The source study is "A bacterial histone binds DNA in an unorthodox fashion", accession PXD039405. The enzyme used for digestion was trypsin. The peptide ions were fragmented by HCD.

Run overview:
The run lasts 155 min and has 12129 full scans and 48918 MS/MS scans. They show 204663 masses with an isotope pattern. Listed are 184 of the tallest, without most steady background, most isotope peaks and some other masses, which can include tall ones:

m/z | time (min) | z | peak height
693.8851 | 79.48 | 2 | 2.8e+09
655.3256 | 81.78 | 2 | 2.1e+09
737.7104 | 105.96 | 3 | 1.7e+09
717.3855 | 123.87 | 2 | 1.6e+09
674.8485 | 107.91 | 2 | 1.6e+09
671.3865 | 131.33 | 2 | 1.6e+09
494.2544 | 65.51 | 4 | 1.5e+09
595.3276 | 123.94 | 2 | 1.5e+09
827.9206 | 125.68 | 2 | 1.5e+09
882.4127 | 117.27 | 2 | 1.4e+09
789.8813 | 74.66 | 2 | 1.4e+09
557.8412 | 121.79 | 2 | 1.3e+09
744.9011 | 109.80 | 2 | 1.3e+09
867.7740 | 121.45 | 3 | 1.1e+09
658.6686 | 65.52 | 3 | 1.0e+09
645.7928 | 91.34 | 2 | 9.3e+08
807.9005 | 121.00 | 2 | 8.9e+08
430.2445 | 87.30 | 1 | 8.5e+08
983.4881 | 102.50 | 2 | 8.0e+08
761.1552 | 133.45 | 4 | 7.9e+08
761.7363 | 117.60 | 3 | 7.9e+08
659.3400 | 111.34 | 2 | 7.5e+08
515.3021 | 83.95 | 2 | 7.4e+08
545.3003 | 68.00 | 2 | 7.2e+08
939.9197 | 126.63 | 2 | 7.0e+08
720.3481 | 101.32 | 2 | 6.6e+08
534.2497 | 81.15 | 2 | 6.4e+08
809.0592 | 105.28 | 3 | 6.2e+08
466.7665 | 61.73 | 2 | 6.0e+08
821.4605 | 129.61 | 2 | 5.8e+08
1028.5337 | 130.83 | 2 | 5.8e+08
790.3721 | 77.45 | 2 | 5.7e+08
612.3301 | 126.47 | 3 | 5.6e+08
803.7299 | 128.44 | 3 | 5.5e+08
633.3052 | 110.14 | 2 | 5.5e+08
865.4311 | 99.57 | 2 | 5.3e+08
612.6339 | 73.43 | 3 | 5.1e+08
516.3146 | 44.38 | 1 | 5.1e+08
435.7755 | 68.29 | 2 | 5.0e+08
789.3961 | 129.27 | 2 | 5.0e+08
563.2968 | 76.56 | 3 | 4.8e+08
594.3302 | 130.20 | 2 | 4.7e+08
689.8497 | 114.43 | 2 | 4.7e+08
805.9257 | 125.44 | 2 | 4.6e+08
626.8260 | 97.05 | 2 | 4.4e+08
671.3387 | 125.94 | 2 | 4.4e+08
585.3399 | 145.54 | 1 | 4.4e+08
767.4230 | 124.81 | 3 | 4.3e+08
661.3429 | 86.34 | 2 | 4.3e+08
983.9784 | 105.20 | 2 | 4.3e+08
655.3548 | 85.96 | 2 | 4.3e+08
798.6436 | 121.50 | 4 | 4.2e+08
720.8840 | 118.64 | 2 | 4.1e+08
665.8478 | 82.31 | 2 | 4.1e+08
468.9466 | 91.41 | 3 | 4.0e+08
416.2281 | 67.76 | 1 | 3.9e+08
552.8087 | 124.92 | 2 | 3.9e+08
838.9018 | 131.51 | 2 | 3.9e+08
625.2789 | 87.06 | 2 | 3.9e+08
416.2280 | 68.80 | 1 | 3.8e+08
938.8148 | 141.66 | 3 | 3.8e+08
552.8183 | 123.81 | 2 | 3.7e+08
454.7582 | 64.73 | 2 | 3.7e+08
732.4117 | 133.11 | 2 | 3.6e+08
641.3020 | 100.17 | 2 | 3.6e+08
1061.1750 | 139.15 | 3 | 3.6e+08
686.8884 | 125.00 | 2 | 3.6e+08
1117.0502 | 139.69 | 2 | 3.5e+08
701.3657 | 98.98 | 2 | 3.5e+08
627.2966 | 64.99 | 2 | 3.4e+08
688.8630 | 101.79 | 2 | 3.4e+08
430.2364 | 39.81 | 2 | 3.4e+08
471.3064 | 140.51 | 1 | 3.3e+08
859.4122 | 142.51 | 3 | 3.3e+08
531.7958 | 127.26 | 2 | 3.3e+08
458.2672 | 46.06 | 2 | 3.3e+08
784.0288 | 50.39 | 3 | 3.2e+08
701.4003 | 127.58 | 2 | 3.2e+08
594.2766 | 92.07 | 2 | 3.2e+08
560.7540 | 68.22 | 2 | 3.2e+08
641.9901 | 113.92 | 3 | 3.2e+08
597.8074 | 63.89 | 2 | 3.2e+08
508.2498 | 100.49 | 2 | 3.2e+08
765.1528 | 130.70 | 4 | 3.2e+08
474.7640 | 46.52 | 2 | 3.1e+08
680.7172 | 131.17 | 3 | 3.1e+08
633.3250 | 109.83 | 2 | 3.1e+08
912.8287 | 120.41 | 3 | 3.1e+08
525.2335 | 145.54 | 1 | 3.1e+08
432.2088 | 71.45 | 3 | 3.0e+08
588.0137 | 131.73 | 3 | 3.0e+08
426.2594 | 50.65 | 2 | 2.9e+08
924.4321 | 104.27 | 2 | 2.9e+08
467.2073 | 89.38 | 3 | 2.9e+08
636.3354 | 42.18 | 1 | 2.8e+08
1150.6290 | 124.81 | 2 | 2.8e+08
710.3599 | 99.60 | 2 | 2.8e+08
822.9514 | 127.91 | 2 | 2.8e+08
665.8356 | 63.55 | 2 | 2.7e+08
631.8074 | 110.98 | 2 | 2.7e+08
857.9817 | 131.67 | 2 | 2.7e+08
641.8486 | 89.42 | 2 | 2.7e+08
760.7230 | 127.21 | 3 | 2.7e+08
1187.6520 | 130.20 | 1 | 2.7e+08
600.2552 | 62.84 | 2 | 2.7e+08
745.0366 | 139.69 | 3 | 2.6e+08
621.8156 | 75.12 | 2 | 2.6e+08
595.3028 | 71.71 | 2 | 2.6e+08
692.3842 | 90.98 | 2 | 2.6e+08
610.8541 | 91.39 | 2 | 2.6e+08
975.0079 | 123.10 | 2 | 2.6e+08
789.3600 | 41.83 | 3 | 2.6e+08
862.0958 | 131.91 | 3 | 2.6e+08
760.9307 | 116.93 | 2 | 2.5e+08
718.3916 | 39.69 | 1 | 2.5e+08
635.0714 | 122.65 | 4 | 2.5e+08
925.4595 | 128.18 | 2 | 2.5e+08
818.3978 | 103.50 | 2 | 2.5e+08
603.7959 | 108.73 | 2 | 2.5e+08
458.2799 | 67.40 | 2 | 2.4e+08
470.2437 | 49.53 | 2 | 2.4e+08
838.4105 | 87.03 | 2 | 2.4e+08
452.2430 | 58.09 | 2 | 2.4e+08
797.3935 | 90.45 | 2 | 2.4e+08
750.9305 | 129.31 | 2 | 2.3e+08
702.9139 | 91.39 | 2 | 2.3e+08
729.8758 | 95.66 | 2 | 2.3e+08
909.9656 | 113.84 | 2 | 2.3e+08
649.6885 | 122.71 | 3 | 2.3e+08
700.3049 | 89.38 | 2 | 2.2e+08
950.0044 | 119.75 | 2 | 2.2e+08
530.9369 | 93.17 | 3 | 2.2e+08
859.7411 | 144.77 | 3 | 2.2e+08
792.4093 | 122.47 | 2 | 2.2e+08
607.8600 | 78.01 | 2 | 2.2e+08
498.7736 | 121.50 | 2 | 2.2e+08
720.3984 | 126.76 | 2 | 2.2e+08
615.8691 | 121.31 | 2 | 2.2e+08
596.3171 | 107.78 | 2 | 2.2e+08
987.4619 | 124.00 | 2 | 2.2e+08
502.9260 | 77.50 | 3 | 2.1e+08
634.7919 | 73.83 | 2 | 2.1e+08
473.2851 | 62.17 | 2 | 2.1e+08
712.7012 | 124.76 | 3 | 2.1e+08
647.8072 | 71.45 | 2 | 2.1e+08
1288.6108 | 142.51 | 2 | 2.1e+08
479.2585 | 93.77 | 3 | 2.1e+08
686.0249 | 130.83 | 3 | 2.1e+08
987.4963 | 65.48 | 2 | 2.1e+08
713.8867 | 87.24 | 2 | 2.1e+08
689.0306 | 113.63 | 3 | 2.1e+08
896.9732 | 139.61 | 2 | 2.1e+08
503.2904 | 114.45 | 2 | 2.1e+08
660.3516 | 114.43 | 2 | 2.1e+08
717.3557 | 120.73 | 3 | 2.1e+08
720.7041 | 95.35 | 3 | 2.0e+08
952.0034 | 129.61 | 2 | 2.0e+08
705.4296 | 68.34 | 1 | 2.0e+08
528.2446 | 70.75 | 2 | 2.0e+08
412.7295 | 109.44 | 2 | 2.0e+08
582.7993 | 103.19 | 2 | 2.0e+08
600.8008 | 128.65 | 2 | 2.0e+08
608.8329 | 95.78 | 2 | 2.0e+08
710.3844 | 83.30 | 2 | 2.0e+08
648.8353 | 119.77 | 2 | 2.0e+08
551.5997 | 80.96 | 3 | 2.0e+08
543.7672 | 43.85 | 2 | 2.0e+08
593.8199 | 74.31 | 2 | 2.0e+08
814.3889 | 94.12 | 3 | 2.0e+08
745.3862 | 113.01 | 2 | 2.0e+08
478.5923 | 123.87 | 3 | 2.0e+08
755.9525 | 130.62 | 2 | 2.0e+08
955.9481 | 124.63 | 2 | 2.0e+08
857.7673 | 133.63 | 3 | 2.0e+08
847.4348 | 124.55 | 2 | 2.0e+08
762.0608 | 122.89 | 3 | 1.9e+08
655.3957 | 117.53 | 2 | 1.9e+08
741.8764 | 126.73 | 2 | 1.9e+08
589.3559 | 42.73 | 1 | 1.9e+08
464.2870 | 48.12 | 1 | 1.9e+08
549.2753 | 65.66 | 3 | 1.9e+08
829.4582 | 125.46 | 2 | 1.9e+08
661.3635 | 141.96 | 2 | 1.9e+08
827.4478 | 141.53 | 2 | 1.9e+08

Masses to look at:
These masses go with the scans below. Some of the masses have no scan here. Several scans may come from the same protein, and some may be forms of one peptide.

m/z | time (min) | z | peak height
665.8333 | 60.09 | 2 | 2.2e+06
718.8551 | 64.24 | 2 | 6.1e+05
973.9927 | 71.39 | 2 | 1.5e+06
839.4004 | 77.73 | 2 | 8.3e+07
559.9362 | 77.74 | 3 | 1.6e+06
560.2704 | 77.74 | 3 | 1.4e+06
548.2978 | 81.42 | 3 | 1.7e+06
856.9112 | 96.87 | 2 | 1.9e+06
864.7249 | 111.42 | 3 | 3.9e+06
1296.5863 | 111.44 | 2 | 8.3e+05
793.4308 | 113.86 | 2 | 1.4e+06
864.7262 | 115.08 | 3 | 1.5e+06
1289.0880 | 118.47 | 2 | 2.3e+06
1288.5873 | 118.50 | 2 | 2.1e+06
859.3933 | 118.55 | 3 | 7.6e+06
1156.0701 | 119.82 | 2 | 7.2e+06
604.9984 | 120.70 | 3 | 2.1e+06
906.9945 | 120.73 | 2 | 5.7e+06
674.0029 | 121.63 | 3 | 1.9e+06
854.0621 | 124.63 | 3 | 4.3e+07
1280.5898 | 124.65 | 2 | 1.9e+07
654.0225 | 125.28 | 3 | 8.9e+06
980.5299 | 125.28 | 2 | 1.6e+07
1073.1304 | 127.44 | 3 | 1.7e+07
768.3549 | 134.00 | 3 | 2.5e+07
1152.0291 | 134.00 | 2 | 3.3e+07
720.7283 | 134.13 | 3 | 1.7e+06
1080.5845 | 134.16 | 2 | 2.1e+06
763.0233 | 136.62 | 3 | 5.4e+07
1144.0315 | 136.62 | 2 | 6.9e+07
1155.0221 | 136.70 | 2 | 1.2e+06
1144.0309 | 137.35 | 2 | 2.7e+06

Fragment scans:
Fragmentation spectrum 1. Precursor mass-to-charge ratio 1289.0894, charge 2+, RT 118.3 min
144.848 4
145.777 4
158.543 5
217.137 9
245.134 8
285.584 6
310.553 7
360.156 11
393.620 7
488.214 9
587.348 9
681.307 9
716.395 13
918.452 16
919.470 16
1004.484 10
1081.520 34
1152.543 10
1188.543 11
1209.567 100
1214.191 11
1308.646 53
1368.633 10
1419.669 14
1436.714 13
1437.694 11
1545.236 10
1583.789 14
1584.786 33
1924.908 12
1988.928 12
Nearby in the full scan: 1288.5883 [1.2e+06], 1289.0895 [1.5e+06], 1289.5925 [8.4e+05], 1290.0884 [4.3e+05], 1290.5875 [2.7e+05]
Assignments:
  1209.567 y11
  1308.646 y12
  1081.520 y9
  1584.786 y14 iso1
  918.452 y8
  1419.669 y13-NH3
  1583.789 y14
  716.395 y6
  1436.714 y13
  360.156 b3
  1152.543 y10
  587.348 y5
  217.137 a2
  245.134 b2
Likeliest peptide: MLDGTAGAM(+15.99)EFQVGAYSDENNVIK at M+1 (confidence 0.90)
Source protein: Flagellin (fliC1, Q5W1M9)

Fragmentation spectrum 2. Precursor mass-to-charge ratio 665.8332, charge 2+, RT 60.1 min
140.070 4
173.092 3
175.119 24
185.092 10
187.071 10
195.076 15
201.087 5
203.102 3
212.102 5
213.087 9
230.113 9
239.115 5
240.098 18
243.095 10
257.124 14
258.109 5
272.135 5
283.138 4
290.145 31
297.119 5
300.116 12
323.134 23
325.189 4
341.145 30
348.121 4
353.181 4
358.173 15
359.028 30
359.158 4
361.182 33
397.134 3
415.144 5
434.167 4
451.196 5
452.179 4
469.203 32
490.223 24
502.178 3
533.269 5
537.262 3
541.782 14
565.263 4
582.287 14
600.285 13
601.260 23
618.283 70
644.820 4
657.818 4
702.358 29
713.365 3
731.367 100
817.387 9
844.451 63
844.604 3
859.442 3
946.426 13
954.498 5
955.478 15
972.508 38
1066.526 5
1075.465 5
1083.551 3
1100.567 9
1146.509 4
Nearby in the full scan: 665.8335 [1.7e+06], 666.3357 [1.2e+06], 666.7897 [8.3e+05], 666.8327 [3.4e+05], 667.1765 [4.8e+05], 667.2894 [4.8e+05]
Assignments:
  731.367 y6
  618.283 y5
  844.451 y7
  972.508 y8
  361.182 y3
  469.203 b4-H2O
  290.145 y2
  341.145 b3-H2O
  175.119 y1
  490.223 y4
  601.260 y5-NH3
  955.478 y8-NH3
  358.173 internal TQQ
  582.287 b5-H2O
  257.124 internal QQ
  541.782 y9-H2O++
  213.087 b2-H2O
  1100.567 y9
  230.113 internal TQ
  272.135 y2-H2O
  201.087 internal EA
  212.102 internal TQ-H2O
  954.498 y8-H2O
  359.158 b3
  173.092 internal EA-CO
  203.102 a2
  1083.551 y9-NH3
Likeliest peptide: ETQQLIQEADR (confidence 0.99)
Source protein: Flagellin (fliC1, Q5W1M9)
Likely co-fragmented peptide: GEAEEDPNAWSK (2+, m/z 666.79): b2 187.071, b3 258.109, y6 702.358, y7 817.387, y8 946.426, y9 1075.465, y10 1146.509

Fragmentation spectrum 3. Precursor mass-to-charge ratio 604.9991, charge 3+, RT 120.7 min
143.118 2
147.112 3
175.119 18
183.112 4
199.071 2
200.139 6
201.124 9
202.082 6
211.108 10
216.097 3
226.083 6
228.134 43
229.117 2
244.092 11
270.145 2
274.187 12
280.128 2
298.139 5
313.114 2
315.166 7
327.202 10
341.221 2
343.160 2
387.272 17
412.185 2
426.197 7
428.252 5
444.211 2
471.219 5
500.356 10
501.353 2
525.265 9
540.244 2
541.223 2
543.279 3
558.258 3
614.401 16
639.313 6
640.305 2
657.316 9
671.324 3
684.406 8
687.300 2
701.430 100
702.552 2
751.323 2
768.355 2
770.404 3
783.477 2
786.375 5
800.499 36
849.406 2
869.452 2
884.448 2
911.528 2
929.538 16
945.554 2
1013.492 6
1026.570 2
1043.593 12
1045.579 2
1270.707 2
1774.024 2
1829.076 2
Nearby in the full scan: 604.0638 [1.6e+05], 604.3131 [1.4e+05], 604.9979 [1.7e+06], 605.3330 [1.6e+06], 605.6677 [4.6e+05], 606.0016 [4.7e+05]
Assignments:
  701.430 y6
  228.134 b2
  800.499 y7
  175.119 y1
  387.272 y3
  929.538 y8
  614.401 y5
  1043.593 y9
  274.187 y2
  244.092 internal NE
  211.108 b2-NH3
  500.356 y4
  327.202 b3
  525.265 b5-H2O
  657.316 b7
  201.124 internal EV-CO
  684.406 y6-NH3
  315.166 internal QVS
  1013.492 b10
  226.083 internal NE-H2O
  202.082 internal SN
  200.139 a2
  639.313 b7-H2O
  428.252 internal SNIL
  770.404 b8
  543.279 b5
  216.097 internal NE-CO
  229.117 internal EV
  444.211 internal QVSE
  911.528 y8-H2O
  884.448 b9
  783.477 y7-NH3
  343.160 internal NEV
  1270.707 y12
  341.221 internal NIL
Likeliest peptide: VQVSEGGLNEVSNILVR (confidence 0.99)
Source protein: Flagellin (fliC1, Q5W1M9)

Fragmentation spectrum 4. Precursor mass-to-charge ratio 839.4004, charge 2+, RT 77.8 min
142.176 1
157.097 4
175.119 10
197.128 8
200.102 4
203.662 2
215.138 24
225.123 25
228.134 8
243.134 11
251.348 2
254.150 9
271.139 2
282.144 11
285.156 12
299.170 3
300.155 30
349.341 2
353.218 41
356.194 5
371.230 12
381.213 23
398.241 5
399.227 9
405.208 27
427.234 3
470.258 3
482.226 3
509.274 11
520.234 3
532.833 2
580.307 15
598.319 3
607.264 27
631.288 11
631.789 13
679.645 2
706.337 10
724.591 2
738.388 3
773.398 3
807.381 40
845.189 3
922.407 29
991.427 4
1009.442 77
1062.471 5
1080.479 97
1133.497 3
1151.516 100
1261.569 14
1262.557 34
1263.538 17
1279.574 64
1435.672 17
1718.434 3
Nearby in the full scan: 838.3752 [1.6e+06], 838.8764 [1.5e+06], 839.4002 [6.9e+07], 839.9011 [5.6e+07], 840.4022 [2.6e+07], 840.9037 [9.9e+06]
Assignments:
  1151.516 y11
  1080.479 y10
  1009.442 y9
  1279.574 y12
  807.381 y7
  1262.557 y12-NH3
  300.155 b3
  922.407 y8
  405.208 y3
  607.264 y5
  225.123 b2-H2O
  215.138 a2
  381.213 b4-H2O
  1435.672 y14
  580.307 b6-H2O
  1261.569 y12-H2O
  631.789 y12-H2O++ iso1
  371.230 a4
  285.156 internal GVQ
  243.134 b2
  509.274 b5-H2O
  282.144 b3-H2O
  631.288 y12-H2O++
  175.119 y1
  706.337 y6
  399.227 b4
  228.134 internal VQ
  398.241 internal LGVQ
  356.194 internal GVQA
  1062.471 y10-H2O
  157.097 internal GV
  200.102 internal QA
  991.427 y9-H2O
  1133.497 y11-H2O
  598.319 b6
  520.234 y4
  299.170 internal VQA
  271.139 internal QAA
Likeliest peptide: ELGVQAASDTVSDTER (confidence 0.99)
Source protein: Flagellin (fliC1, Q5W1M9)

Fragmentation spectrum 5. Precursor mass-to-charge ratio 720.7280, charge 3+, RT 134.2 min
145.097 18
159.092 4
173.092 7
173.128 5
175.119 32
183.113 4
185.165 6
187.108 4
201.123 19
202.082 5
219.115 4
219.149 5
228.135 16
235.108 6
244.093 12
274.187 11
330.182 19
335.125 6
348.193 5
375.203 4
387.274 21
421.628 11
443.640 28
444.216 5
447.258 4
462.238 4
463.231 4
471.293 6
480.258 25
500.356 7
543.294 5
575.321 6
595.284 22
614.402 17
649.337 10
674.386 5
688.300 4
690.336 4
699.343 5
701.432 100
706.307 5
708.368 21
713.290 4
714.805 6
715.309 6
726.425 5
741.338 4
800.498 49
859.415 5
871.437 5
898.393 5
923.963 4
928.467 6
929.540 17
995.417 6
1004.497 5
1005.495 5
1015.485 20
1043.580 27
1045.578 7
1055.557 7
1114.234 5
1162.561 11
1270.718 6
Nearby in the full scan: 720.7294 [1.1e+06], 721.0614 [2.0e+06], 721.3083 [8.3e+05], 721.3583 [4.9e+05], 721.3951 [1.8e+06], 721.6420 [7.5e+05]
Relative to scan 3, the neutral mass is about 347.19 Da heavier. The peaks in common include scan 3's y3, y4, y5, y6, y7, y8, y9 and y12. Shifted by that mass: scan 3's b2 to 575.321 (b5 here), b3 to 674.386 (b6 here), b7 to 1004.497 (b10 here).
Assignments:
  701.432 y6
  800.498 y7
  175.119 y1
  1043.580 y9
  387.274 y3
  201.123 b2
  330.182 b3-H2O
  614.402 y5
  929.540 y8
  228.135 internal VQ
  244.093 internal NE
  274.187 y2
  500.356 y4
  575.321 b5
  235.108 internal SF
  1270.718 y12
  1005.495 b10 iso1
  674.386 b6
  173.128 a2
  348.193 b3
  202.082 internal SN
  1004.497 b10
  187.108 internal VS
  447.258 b4
  183.113 b2-H2O
  462.238 internal SFVQ
  375.203 internal FVQ
Likeliest peptide: ISFVQVSEGGLNEVSNILVR (confidence 0.99)
Source protein: Flagellin (fliC1, Q5W1M9)

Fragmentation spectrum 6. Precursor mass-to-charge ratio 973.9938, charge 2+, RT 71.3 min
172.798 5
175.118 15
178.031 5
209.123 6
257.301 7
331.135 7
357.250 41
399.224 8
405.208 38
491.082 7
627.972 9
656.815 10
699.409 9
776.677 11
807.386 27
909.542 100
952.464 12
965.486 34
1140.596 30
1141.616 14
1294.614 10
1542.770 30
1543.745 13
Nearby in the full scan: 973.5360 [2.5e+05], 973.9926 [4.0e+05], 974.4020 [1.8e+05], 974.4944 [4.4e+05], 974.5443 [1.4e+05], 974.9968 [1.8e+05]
Against scan 4, this peptide measures about 269.19 Da heavier. The peaks in common include scan 4's y1, y3 and y7.
Assignments:
  405.208 y3
  1140.596 b11
  1542.770 b15
  807.386 y7
  175.118 y1
  399.224 internal ELGV
Likeliest peptide: LRELGVQAASDTVSDTER (confidence 0.60)
Source protein: Flagellin (fliC1, Q5W1M9), if the peptide is right

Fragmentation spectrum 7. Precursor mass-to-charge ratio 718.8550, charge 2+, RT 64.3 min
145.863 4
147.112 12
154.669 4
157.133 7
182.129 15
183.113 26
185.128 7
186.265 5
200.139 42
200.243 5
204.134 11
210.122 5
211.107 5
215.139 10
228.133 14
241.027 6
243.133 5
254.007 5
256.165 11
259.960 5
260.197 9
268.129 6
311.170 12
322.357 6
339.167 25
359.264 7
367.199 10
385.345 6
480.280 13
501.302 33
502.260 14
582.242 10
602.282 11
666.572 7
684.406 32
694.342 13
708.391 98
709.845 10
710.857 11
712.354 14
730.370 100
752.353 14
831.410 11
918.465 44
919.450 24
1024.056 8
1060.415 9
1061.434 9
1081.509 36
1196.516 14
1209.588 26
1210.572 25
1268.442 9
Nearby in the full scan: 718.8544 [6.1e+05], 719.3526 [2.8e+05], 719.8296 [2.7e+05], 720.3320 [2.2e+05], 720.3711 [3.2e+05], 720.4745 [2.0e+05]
Assignments:
  918.465 y8
  200.139 a2
  1081.509 y9
  1209.588 y11
  339.167 b4-NH3
  228.133 b2
  147.112 y1
  831.410 y7
  709.845 parent-H2O++
  1061.434 b10-NH3
  260.197 y2
  1060.415 b10-H2O
  359.264 y3
  268.129 b3-NH3
  210.122 b2-H2O
  211.107 b2-NH3
Likeliest peptide: QVGAYSDENNVIK (confidence 0.99)
Source protein: Flagellin (fliC1, Q5W1M9)

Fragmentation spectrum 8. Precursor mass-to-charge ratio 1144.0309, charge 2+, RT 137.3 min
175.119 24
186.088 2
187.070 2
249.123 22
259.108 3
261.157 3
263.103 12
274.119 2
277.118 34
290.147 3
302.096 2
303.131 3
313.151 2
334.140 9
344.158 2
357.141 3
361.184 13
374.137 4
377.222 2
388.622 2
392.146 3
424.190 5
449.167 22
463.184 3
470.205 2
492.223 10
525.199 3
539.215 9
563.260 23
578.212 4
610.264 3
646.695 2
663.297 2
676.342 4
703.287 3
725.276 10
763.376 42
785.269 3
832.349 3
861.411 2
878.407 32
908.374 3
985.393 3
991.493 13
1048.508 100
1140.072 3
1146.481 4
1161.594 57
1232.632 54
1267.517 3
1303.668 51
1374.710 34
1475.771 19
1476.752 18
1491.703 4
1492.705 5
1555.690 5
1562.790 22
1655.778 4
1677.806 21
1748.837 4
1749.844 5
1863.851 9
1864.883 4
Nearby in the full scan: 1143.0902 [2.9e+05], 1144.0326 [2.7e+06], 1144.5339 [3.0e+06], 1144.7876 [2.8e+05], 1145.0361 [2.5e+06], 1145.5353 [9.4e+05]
Assignments:
  1048.508 y10
  1161.594 y11
  1232.632 y12
  1303.668 y13
  763.376 y7
  277.118 b2
  1374.710 y14
  878.407 y8
  175.119 y1
  563.260 y5
  1562.790 y16
  449.167 internal FDAD
  249.123 a2
  1677.806 y17
  1475.771 y15
  361.184 y3
  991.493 y9
  263.103 internal FD
  725.276 b6
  492.223 y4
  1863.851 y19
  334.140 internal FDA
  539.215 b4
  1749.844 y18 iso1
  424.190 b3
  374.137 internal EFD-H2O
  1748.837 y18
  676.342 y6
  463.184 internal EFDA
  290.147 y2
  259.108 b2-H2O
  392.146 internal EFD
  302.096 internal DAD
  187.070 internal DA
  344.158 y3-NH3
Likeliest peptide: FEFDADSTAAALGIDSIAMADR (confidence 0.99)
Source protein: Flagellin (fliC1, Q5W1M9)

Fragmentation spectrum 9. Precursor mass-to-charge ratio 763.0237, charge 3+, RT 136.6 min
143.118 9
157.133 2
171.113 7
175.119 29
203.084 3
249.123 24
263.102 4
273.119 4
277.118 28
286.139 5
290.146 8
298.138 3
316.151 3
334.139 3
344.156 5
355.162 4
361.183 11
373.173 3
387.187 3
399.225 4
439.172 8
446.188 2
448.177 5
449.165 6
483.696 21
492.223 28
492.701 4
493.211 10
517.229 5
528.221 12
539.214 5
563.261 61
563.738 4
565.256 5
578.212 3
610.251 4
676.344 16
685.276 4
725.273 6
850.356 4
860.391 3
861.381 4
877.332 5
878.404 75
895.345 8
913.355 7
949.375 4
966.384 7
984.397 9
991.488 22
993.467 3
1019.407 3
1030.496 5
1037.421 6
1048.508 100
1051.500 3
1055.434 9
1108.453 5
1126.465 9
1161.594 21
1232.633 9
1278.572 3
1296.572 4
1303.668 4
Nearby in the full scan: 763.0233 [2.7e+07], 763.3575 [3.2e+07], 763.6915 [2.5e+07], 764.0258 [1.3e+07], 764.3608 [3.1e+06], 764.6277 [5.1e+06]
The same neutral mass as scan 8, in a different charge state. Recurring here: scan 8's y5, y6, y8, y9, y10, y11, y12 and y13.
Assignments:
  1048.508 y10
  878.404 y8
  563.261 y5
  175.119 y1
  492.223 y4
  277.118 b2
  249.123 a2
  991.488 y9
  1161.594 y11
  676.344 y6
  361.183 y3
  984.397 b9
  1055.434 b10
  1232.633 y12
  1126.465 b11
  143.118 internal LG-CO
  895.345 b8-H2O
  290.146 y2
  913.355 b8
  966.384 b9-H2O
  171.113 internal LG
  1037.421 b10-H2O
  449.165 internal FDAD
  725.273 b6
  1108.453 b11-H2O
  539.214 b4
  286.139 internal GID
  1030.496 y10-H2O
  344.156 y3-NH3
  610.251 b5
  263.102 internal FD
  861.381 y8-NH3
  1303.668 y13
  273.119 y2-NH3
  1296.572 b13
  399.225 internal LGID
  316.151 internal IDS
  860.391 y8-H2O
  387.187 internal DSIA
  298.138 internal IDS-H2O
  334.139 internal FDA
  1278.572 b13-H2O
  203.084 internal AM
  373.173 internal GIDS
Likeliest peptide: FEFDADSTAAALGIDSIAMADR (confidence 0.99)
Source protein: Flagellin (fliC1, Q5W1M9)

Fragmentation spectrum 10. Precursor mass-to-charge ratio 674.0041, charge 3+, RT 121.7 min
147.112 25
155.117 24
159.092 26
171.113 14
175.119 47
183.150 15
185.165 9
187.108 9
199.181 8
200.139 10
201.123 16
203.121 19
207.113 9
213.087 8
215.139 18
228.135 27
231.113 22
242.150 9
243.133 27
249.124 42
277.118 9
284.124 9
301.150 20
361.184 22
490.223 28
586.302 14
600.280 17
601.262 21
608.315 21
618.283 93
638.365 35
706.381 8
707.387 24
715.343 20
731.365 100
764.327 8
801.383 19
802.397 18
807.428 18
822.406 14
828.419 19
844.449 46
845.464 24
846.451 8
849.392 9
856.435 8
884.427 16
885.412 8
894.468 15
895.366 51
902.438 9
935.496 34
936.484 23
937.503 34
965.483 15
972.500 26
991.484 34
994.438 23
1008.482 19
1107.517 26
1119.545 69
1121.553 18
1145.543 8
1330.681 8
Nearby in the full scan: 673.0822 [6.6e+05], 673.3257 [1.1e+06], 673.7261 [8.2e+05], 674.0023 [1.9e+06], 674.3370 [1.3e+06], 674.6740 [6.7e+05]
Against scan 2, this peptide measures about 689.34 Da heavier. Shared peaks include scan 2's y1, y3, y4, y5, y6, y7 and y8.
Assignments:
  731.365 y6
  618.283 y5
  175.119 y1
  844.449 y7
  249.124 a2
  490.223 y4
  972.500 y8
  361.184 y3
  601.262 y5-NH3
  801.383 b6-H2O
  600.280 y5-H2O
  277.118 b2
  902.438 b7-H2O
Likeliest peptide: EFLNK(+58.01)ETQQLIQEADR (confidence 0.70)
Source protein: Flagellin (fliC1, Q5W1M9), if the peptide is right

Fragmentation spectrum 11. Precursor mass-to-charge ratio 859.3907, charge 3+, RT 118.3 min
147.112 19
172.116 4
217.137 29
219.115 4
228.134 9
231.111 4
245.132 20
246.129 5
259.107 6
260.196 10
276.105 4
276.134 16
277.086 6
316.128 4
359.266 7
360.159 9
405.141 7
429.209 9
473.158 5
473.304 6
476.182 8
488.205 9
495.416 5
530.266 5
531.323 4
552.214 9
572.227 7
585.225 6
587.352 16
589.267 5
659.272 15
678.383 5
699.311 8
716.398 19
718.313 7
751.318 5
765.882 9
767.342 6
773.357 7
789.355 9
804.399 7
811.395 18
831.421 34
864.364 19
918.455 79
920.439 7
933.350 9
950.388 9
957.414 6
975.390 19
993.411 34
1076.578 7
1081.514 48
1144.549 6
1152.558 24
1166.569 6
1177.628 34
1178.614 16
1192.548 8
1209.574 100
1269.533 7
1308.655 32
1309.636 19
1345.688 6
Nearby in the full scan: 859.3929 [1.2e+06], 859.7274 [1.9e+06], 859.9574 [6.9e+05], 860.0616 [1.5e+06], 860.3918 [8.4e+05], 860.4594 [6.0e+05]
Against scan 7, the neutral mass is about 1139.45 Da heavier. Recurring here: that scan's y1, y2, y3, y7, y8, y9 and y11.
Assignments:
  1209.574 y11
  918.455 y8
  1081.514 y9
  831.421 y7
  993.411 b10
  1308.655 y12
  217.137 a2
  1152.558 y10
  245.132 b2
  975.390 b10-H2O
  147.112 y1
  864.364 b9
  716.398 y6
  276.134 internal FQ
  587.352 y5
  260.196 y2
  228.134 internal QV
  552.214 internal M(+15.99)EFQ
  360.159 b3
  699.311 b8-H2O
  1192.548 y11-NH3
  359.266 y3
  473.304 y4
  277.086 internal M(+15.99)E
  589.267 b6
Likeliest peptide: MLDGTAGAM(+15.99)EFQVGAYSDENNVIK (confidence 0.99)
Source protein: Flagellin (fliC1, Q5W1M9)

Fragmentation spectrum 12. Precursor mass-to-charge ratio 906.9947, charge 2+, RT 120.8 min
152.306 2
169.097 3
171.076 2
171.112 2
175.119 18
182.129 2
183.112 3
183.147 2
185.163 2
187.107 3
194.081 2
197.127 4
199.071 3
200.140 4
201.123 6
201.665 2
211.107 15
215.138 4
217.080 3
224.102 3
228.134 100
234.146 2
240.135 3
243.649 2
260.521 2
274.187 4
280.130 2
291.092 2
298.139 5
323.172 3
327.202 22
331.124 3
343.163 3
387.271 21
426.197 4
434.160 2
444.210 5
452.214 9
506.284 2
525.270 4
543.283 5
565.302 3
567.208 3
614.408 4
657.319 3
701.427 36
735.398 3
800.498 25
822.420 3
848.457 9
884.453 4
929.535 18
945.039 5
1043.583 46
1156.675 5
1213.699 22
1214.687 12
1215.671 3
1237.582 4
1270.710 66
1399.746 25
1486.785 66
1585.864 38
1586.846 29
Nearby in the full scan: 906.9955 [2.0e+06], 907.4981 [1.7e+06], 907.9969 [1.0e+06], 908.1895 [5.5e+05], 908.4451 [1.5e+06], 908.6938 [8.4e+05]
The same neutral mass as scan 3, at another charge and at about the same time. The peaks in common include that scan's y2, y3, y5, y6, y7, y8, y9 and y12.
Assignments:
  228.134 b2
  1486.785 y14
  1270.710 y12
  1043.583 y9
  1585.864 y15
  701.427 y6
  1399.746 y13
  800.498 y7
  1213.699 y11
  327.202 b3
  387.271 y3
  175.119 y1
  929.535 y8
  211.107 b2-NH3
  848.457 y16-H2O++
  1156.675 y10
  444.210 internal QVSE
  543.283 b5
  525.270 b5-H2O
  884.453 b9
  614.408 y5
  274.187 y2
  200.140 a2
  187.107 internal VS
  217.080 internal SE
  657.319 b7
  343.163 internal NEV
  199.071 internal SE-H2O
  331.124 internal SEGG
  169.097 internal VS-H2O
  171.112 internal GL
Likeliest peptide: VQVSEGGLNEVSNILVR (confidence 0.99)
Source protein: Flagellin (fliC1, Q5W1M9)

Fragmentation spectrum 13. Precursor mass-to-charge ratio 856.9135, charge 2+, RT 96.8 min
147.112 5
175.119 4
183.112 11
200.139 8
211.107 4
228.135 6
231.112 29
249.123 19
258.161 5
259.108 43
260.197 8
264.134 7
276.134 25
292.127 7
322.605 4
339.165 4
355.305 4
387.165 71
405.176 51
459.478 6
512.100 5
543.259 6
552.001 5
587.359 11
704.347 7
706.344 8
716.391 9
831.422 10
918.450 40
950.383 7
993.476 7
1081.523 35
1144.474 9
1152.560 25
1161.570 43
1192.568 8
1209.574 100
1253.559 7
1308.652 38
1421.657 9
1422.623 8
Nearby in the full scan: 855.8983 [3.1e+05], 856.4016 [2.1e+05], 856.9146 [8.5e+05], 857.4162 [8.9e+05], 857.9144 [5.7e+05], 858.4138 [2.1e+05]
Against scan 7, this peptide measures about 276.12 Da heavier. The peaks in common include that scan's y1, y2, y7, y8, y9 and y11.
Assignments:
  1209.574 y11
  387.165 b3-H2O
  405.176 b3
  259.108 b2-H2O
  918.450 y8
  1308.652 y12
  1081.523 y9
  276.134 internal FQ
  1152.560 y10
  249.123 a2
  587.359 y5
  831.422 y7
  716.391 y6
  1192.568 y11-NH3
  200.139 internal QV-CO
  260.197 y2
  292.127 internal GAY
  543.259 b5-H2O
  228.135 internal QV
  147.112 y1
Likeliest peptide: EFQVGAYSDENNVIK (confidence 0.99)
Source protein: Flagellin (fliC1, Q5W1M9)

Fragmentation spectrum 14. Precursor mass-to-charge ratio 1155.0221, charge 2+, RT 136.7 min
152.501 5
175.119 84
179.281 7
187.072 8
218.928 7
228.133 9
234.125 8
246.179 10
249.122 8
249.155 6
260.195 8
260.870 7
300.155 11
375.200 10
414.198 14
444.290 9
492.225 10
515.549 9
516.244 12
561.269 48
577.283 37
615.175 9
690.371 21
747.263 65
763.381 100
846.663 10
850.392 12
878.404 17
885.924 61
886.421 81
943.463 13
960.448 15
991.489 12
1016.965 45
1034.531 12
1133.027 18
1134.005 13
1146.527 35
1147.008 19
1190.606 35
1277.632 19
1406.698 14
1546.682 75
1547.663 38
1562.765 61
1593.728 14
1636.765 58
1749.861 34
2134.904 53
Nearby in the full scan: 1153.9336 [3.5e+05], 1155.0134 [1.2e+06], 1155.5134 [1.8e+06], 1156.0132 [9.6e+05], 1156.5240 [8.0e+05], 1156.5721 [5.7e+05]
Assignments: no ion series assigned
Likeliest peptide: no reliable match

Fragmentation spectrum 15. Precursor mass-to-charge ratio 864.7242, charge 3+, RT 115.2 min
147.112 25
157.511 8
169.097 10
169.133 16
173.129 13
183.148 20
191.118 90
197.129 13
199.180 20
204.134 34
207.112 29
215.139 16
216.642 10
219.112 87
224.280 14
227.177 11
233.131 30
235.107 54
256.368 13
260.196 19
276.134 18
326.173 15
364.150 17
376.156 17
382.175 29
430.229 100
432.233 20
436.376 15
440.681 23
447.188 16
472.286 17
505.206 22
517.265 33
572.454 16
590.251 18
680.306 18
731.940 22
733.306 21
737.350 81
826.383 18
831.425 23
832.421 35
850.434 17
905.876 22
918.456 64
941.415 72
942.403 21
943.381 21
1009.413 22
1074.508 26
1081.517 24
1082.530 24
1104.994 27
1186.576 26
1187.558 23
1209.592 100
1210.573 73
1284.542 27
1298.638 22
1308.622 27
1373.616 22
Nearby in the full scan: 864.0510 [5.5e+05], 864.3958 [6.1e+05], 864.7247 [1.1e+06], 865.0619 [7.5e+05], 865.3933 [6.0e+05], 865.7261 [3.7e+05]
Relative to scan 11, this peptide measures about 16.00 Da heavier. The peaks in common include scan 11's y1, y2, y7, y8, y9 and y11. Shifted by that mass: that scan's b3 to 376.156, b10 to 1009.413.
Assignments:
  1209.592 y11
  918.456 y8
  233.131 a2
  1284.542 b12
  1308.622 y12
  147.112 y1
  1081.517 y9
  831.425 y7
  1009.413 b10
  733.306 b8
  260.196 y2
  376.156 b3
  197.129 b2-CH4SO
Likeliest peptide: M(+15.99)LDGTAGAM(+15.99)EFQVGAYSDENNVIK (confidence 0.90)
Source protein: Flagellin (fliC1, Q5W1M9)

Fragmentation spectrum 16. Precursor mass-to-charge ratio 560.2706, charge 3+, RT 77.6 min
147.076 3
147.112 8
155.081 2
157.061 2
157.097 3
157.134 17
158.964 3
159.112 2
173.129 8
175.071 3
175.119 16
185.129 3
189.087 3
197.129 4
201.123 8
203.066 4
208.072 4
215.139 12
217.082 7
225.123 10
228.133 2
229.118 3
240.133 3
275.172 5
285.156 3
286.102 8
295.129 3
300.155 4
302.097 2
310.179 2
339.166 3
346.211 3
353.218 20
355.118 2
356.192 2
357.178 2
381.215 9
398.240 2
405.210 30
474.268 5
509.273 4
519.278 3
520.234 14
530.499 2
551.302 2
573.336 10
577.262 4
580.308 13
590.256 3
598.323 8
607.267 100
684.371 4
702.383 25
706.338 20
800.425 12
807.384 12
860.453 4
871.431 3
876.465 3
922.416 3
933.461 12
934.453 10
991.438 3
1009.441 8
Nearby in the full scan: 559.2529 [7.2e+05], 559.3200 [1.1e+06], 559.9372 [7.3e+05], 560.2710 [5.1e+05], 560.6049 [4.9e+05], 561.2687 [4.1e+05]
Assignments:
  607.267 y5
  405.210 y3
  706.338 y6
  175.119 y1
  520.234 y4
  580.308 b6-H2O
  215.139 a2
  807.384 y7
  225.123 b2-H2O
  381.215 b4-H2O
  1009.441 y9
  598.323 b6
  201.123 internal TV
  173.129 internal TV-CO
  217.082 internal DT
  509.273 b5-H2O
  203.066 internal SD
  300.155 b3
  157.097 internal GV
  189.087 internal DT-CO
  285.156 internal GVQ
  175.071 internal SD-CO
  922.416 y8
  295.129 y5-H2O++
  991.438 y9-H2O
  356.192 internal GVQA
  398.240 internal LGVQ
  228.133 internal VQ
Likeliest peptide: ELGVQAASDTVSDTER at M+1 (confidence 0.99)
Source protein: Flagellin (fliC1, Q5W1M9)

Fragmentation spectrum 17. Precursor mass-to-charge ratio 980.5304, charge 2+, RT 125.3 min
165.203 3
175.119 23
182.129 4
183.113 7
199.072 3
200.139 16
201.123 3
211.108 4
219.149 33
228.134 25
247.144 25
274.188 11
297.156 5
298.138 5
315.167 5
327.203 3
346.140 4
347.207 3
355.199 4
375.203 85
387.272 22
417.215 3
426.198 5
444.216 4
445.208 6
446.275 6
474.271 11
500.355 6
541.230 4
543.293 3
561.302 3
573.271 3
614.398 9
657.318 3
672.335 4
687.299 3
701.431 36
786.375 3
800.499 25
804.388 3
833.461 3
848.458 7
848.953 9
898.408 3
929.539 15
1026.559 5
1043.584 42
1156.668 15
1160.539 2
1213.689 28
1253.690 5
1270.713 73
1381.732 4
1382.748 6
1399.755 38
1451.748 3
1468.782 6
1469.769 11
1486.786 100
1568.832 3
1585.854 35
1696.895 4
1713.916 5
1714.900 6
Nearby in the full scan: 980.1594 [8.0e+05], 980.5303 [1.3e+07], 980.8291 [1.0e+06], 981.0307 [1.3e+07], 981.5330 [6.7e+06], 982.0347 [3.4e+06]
Against scan 3, the neutral mass is about 147.07 Da heavier. Shared peaks include scan 3's y3, y4, y5, y6, y7, y8, y9 and y12. Moved by the same mass: scan 3's b2 to 375.203 (b3 here), b3 to 474.271 (b4 here), b7 to 804.388 (b8 here).
Assignments:
  1486.786 y14
  375.203 b3
  1270.713 y12
  1043.584 y9
  1399.755 y13
  701.431 y6
  1585.854 y15
  219.149 a2
  1213.689 y11
  247.144 b2
  800.499 y7
  228.134 internal VQ
  175.119 y1
  387.272 y3
  200.139 internal VQ-CO
  1156.668 y10
  929.539 y8
  1469.769 y14-NH3
  474.271 b4
  274.188 y2
  848.953 y16-NH3++
  614.398 y5
  848.458 y16-H2O++
  1468.782 y14-H2O
  500.355 y4
  446.275 a4
  315.167 internal QVS
  297.156 internal QVS-H2O
  1713.916 y16
  1026.559 y9-NH3
  1253.690 y12-NH3
  672.335 b6-H2O
  1696.895 y16-NH3
  1381.732 y13-H2O
  543.293 b5-H2O
  1568.832 y15-NH3
  327.203 internal VQV
  561.302 b5
  786.375 b8-H2O
  347.207 a3
  804.388 b8
Likeliest peptide: FVQVSEGGLNEVSNILVR (confidence 0.99)
Source protein: Flagellin (fliC1, Q5W1M9)

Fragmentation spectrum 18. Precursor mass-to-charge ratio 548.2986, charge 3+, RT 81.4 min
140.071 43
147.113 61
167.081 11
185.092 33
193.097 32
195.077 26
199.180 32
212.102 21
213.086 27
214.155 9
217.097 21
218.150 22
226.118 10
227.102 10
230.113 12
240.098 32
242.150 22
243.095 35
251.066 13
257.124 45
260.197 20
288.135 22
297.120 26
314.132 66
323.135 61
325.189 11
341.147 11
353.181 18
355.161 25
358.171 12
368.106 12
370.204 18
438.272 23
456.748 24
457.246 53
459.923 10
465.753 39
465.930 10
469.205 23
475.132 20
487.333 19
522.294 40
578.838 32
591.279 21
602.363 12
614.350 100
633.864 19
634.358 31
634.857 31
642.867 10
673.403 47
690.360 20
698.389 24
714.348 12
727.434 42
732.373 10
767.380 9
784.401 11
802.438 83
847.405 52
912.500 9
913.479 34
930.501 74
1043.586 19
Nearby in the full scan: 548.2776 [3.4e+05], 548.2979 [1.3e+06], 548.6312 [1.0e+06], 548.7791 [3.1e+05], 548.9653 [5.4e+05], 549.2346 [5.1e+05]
Against scan 2, the neutral mass is about 312.22 Da heavier. Moved by the same mass: scan 2's y1 to 487.333 (y4 here), y2 to 602.363 (y5 here), y3 to 673.403 (y6 here), y4 to 802.438 (y7 here), y5 to 930.501 (y8 here).
Assignments:
  802.438 y7
  930.501 y8
  147.113 y1
  457.246 y8-NH3++
  673.403 y6
  257.124 internal QQ
  522.294 y9++
  465.753 y8++
  913.479 y8-NH3
  578.838 y10++
  634.857 y11-NH3++ iso1
  634.358 y11-NH3++
  213.086 b2-H2O
  456.748 y8-H2O++
  698.389 y12-NH3++
  469.205 b4-H2O
  242.150 internal QL
  218.150 y2
  212.102 internal TQ-H2O
  1043.586 y9
  487.333 y4
  633.864 y11-H2O++
  602.363 y5
  358.171 internal TQQ
  230.113 internal TQ
  341.147 b3-H2O
  642.867 y11++
  214.155 internal QL-CO
Likeliest peptide: ETQQLIQEADRIAK (confidence 0.99)
Source protein: Flagellin (fliC1, Q5W1M9)

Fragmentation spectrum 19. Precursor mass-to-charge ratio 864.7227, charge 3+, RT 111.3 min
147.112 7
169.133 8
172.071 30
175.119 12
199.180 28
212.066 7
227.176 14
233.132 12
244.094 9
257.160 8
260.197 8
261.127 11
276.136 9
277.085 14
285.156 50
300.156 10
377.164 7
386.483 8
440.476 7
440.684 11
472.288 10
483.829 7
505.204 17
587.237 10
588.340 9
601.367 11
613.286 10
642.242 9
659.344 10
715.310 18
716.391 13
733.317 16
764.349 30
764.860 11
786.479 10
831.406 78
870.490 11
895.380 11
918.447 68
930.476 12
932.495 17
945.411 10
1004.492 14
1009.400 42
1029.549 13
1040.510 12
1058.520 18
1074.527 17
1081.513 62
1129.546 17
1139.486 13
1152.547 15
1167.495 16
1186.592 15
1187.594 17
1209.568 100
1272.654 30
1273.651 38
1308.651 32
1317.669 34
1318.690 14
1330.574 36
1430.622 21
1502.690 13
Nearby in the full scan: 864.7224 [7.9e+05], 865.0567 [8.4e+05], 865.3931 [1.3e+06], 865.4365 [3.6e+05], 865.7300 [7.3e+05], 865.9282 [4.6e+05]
Same precursor as scan 15, but 4 min earlier. The peaks in common include scan 15's b10, y1, y2, y7, y8, y9, y11 and y12.
Assignments:
  1209.568 y11
  831.406 y7
  918.447 y8
  1081.513 y9
  1009.400 b10
  1308.651 y12
  715.310 b8-H2O
  733.317 b8
  1152.547 y10
  716.391 y6
  233.132 a2
  261.127 b2
  260.197 y2
  147.112 y1
Likeliest peptide: M(+15.99)LDGTAGAM(+15.99)EFQVGAYSDENNVIK (confidence 0.99)
Source protein: Flagellin (fliC1, Q5W1M9)
Likely co-fragmented peptide: GNIIYSGQMPFEEDK (2+, m/z 864.40): b2 172.071, b3 285.156, y6 764.349, y7 895.380, y10 1167.495

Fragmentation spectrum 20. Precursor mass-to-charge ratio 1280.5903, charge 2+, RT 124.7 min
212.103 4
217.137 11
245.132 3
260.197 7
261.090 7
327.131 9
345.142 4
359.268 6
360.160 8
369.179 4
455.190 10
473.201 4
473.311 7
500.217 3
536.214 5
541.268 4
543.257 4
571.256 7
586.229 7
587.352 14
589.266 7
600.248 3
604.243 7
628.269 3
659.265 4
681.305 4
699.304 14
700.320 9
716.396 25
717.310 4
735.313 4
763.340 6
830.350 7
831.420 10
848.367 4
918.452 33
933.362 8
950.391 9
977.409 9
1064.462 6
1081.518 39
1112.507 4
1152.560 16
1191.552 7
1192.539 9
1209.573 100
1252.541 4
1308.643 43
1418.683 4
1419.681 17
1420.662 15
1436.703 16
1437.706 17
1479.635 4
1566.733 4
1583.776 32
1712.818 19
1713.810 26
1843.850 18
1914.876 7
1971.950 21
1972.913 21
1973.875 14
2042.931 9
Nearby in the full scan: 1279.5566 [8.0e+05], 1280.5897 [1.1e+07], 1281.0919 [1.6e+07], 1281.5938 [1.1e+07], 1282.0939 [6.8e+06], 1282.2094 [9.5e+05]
Compared with scan 11, this peptide measures about 15.98 Da lighter. Recurring here: scan 11's y5, y6, y7, y8, y9, y10, y11 and y12. Moved by the same mass: that scan's b9 to 848.367, b10 to 977.409.
Assignments:
  1209.573 y11
  1308.643 y12
  1081.518 y9
  918.452 y8
  1583.776 y14
  1713.810 y15 iso1
  716.396 y6
  1712.818 y15
  1843.850 y16
  1437.706 y13 iso1
  1419.681 y13-NH3
  1436.703 y13
  1152.560 y10
  699.304 b8-H2O
  587.352 y5
  217.137 a2
  831.420 y7
  1192.539 y11-NH3
  2042.931 y19
  977.409 b10
  360.160 b3
  589.266 b6
  473.311 y4
  830.350 b9-H2O
  571.256 b6-H2O
  261.090 internal ME
  260.197 y2
  1191.552 y11-H2O
  1914.876 y17
  359.268 y3
  1418.683 y13-H2O
  1252.541 b12
  345.142 internal DGTA
  1566.733 y14-NH3
  848.367 b9
  500.217 b5-H2O
  245.132 b2
  628.269 b7-H2O
Likeliest peptide: MLDGTAGAMEFQVGAYSDENNVIK (confidence 0.99)
Source protein: Flagellin (fliC1, Q5W1M9)

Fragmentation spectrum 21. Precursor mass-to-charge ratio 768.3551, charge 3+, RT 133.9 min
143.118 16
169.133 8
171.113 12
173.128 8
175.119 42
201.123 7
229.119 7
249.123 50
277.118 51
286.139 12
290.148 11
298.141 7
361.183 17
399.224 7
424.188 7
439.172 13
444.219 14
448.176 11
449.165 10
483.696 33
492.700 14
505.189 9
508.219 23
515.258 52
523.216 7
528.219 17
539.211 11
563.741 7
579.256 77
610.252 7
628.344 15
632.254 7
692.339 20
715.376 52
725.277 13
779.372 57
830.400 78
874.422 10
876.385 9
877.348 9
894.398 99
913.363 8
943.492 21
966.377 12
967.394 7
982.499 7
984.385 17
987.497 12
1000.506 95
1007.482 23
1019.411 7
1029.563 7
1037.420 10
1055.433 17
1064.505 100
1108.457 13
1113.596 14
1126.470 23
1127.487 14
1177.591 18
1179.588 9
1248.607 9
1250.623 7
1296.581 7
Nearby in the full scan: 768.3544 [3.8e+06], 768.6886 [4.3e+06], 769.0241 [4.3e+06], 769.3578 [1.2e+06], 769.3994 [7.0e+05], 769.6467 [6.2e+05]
Relative to scan 9, this peptide measures about 15.99 Da heavier. Shared peaks include that scan's b8, b9, b10, b11, b13, y1, y2 and y3. Shifted by that mass: that scan's y4 to 508.219, y5 to 579.256, y6 to 692.339, y8 to 894.398, y9 to 1007.482.
Assignments:
  1064.505 y10
  894.398 y8
  1000.506 y10-CH4SO
  830.400 y8-CH4SO
  579.256 y5
  779.372 y7
  515.258 y5-CH4SO
  715.376 y7-CH4SO
  277.118 b2
  249.123 a2
  175.119 y1
  1007.482 y9
  508.219 y4
  1126.470 b11
  692.339 y6
  1177.591 y11
  984.385 b9
  361.183 y3
  1055.433 b10
  143.118 internal LG-CO
  628.344 y6-CH4SO
  1113.596 y11-CH4SO
  444.219 y4-CH4SO
  725.277 b6
  1108.457 b11-H2O
  171.113 internal LG
  286.139 internal GID
  966.377 b9-H2O
  539.211 b4
  290.148 y2
  449.165 internal FDAD
  1037.420 b10-H2O
  874.422 y18-NH3++
  876.385 y8-H2O
  913.363 b8
  173.128 internal SI-CO
  610.252 b5
  399.224 internal LGID
  229.119 internal ID
  201.123 internal SI
  1296.581 b13
  424.188 b3
Likeliest peptide: FEFDADSTAAALGIDSIAM(+15.99)ADR (confidence 0.99)
Source protein: Flagellin (fliC1, Q5W1M9)

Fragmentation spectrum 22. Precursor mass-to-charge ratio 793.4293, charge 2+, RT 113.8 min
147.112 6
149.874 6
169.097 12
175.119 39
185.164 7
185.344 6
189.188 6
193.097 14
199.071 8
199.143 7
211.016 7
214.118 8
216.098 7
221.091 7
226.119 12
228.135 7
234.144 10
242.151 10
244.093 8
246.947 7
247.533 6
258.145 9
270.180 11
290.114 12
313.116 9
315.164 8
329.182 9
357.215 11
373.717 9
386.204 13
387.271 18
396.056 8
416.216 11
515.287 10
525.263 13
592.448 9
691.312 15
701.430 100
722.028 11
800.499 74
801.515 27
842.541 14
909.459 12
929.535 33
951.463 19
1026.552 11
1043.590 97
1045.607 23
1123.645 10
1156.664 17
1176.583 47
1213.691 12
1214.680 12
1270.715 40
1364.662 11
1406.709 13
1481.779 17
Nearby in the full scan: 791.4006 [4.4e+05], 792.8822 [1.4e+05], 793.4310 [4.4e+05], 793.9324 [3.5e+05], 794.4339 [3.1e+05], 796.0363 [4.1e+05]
Compared with scan 12, this peptide measures about 227.13 Da lighter. Shared peaks include scan 12's y3, y6, y7, y8, y9, y10, y11 and y12.
Assignments:
  701.430 y6
  1043.590 y9
  800.499 y7
  1270.715 y12
  175.119 y1
  929.535 y8
  387.271 y3
  1156.664 y10
  525.263 b6-H2O
  169.097 b2-H2O
  1213.691 y11
  1026.552 y9-NH3
  244.093 internal NE
  315.164 internal SNI
  228.135 internal LN
  216.098 internal NE-CO
Likeliest peptide: VSEGGLNEVSNILVR (confidence 0.99)
Source protein: Flagellin (fliC1, Q5W1M9)

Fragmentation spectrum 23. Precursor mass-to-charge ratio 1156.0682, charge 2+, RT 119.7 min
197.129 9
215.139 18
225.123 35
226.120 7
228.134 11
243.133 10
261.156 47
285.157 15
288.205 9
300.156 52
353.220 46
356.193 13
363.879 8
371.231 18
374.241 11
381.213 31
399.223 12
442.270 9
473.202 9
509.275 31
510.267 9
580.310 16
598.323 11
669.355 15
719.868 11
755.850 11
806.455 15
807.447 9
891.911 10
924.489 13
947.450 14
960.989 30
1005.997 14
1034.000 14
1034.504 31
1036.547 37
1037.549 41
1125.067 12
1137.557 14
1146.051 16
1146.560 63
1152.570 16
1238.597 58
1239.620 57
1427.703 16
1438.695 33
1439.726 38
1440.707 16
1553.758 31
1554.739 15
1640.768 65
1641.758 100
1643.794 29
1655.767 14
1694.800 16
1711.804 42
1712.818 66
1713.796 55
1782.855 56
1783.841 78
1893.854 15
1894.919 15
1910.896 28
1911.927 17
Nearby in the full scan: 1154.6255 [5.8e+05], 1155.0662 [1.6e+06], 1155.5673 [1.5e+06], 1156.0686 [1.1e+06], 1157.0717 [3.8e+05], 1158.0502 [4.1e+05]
Assignments:
  1641.758 b16-H2O
  1712.818 y15 iso1
  1640.768 y14
  1146.560 parent-NH3++
  1238.597 y10
  1782.855 y16
  300.156 b3
  261.156 y2
  1711.804 y15
  1037.549 y8 iso1
  1036.547 y8
  225.123 b2-H2O
  1438.695 y12
  509.275 b5-H2O
  1034.504 y19++ iso1
  381.213 b4-H2O
  1553.758 y13
  1910.896 y17
  371.231 a4
  215.139 a2
  1146.051 parent-H2O++
  580.310 b6-H2O
  1694.800 y15-NH3
  669.355 b7
  1893.854 y17-NH3
  285.157 internal GVQ
  806.455 y6
  947.450 y17-NH3++
  1034.000 y19++
  356.193 internal GVQA
  399.223 b4
  719.868 y12++
  598.323 b6
  228.134 internal VQ
  374.241 y3
  243.133 b2
Likeliest peptide: ELGVQAASDTVSDTEREFLNK at M+2 (confidence 0.99)
Source protein: Flagellin (fliC1, Q5W1M9)

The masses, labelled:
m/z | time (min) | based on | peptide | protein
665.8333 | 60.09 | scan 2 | ETQQLIQEADR | fliC1
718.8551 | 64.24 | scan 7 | QVGAYSDENNVIK | fliC1
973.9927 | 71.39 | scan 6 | LRELGVQAASDTVSDTER (uncertain) | fliC1, if the peptide is right
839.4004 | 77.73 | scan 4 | ELGVQAASDTVSDTER | fliC1
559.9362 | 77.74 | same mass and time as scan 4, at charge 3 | ELGVQAASDTVSDTER | fliC1
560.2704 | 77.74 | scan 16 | ELGVQAASDTVSDTER at M+1 | fliC1
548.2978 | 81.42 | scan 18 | ETQQLIQEADRIAK | fliC1
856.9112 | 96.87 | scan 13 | EFQVGAYSDENNVIK | fliC1
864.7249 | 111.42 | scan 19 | M(+15.99)LDGTAGAM(+15.99)EFQVGAYSDENNVIK | fliC1
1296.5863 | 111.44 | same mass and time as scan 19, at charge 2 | M(+15.99)LDGTAGAM(+15.99)EFQVGAYSDENNVIK | fliC1
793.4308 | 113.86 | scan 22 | VSEGGLNEVSNILVR | fliC1
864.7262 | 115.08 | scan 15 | M(+15.99)LDGTAGAM(+15.99)EFQVGAYSDENNVIK | fliC1
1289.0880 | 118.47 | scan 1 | MLDGTAGAM(+15.99)EFQVGAYSDENNVIK at M+1 | fliC1
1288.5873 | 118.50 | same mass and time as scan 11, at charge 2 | MLDGTAGAM(+15.99)EFQVGAYSDENNVIK | fliC1
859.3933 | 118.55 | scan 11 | MLDGTAGAM(+15.99)EFQVGAYSDENNVIK | fliC1
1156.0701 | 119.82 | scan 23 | ELGVQAASDTVSDTEREFLNK at M+2 | fliC1
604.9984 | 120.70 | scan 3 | VQVSEGGLNEVSNILVR | fliC1
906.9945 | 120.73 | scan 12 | VQVSEGGLNEVSNILVR | fliC1
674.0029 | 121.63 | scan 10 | EFLNK(+58.01)ETQQLIQEADR (uncertain) | fliC1, if the peptide is right
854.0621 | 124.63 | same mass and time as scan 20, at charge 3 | MLDGTAGAMEFQVGAYSDENNVIK | fliC1
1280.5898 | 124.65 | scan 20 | MLDGTAGAMEFQVGAYSDENNVIK | fliC1
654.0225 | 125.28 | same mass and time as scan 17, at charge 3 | FVQVSEGGLNEVSNILVR | fliC1
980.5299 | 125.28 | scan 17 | FVQVSEGGLNEVSNILVR | fliC1
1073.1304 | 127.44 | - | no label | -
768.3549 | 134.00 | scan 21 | FEFDADSTAAALGIDSIAM(+15.99)ADR | fliC1
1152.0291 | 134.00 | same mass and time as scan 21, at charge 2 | FEFDADSTAAALGIDSIAM(+15.99)ADR | fliC1
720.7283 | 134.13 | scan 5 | ISFVQVSEGGLNEVSNILVR | fliC1
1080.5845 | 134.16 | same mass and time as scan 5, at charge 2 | ISFVQVSEGGLNEVSNILVR | fliC1
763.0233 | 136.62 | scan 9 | FEFDADSTAAALGIDSIAMADR | fliC1
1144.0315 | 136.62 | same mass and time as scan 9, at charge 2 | FEFDADSTAAALGIDSIAMADR | fliC1
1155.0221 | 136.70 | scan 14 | no label | -
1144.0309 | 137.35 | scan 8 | FEFDADSTAAALGIDSIAMADR | fliC1

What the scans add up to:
- Scans 1, 2, 3, 4, 5, 7, 8, 9, 11, 12, 13, 15, 16, 17, 18, 19, 20, 21, 22 and 23: 12 peptides of Flagellin (fliC1, Q5W1M9). These scans cover residues 72-91, 94-128 and 137-182 of its 274 residues. Scans 6 and 10 may belong here too.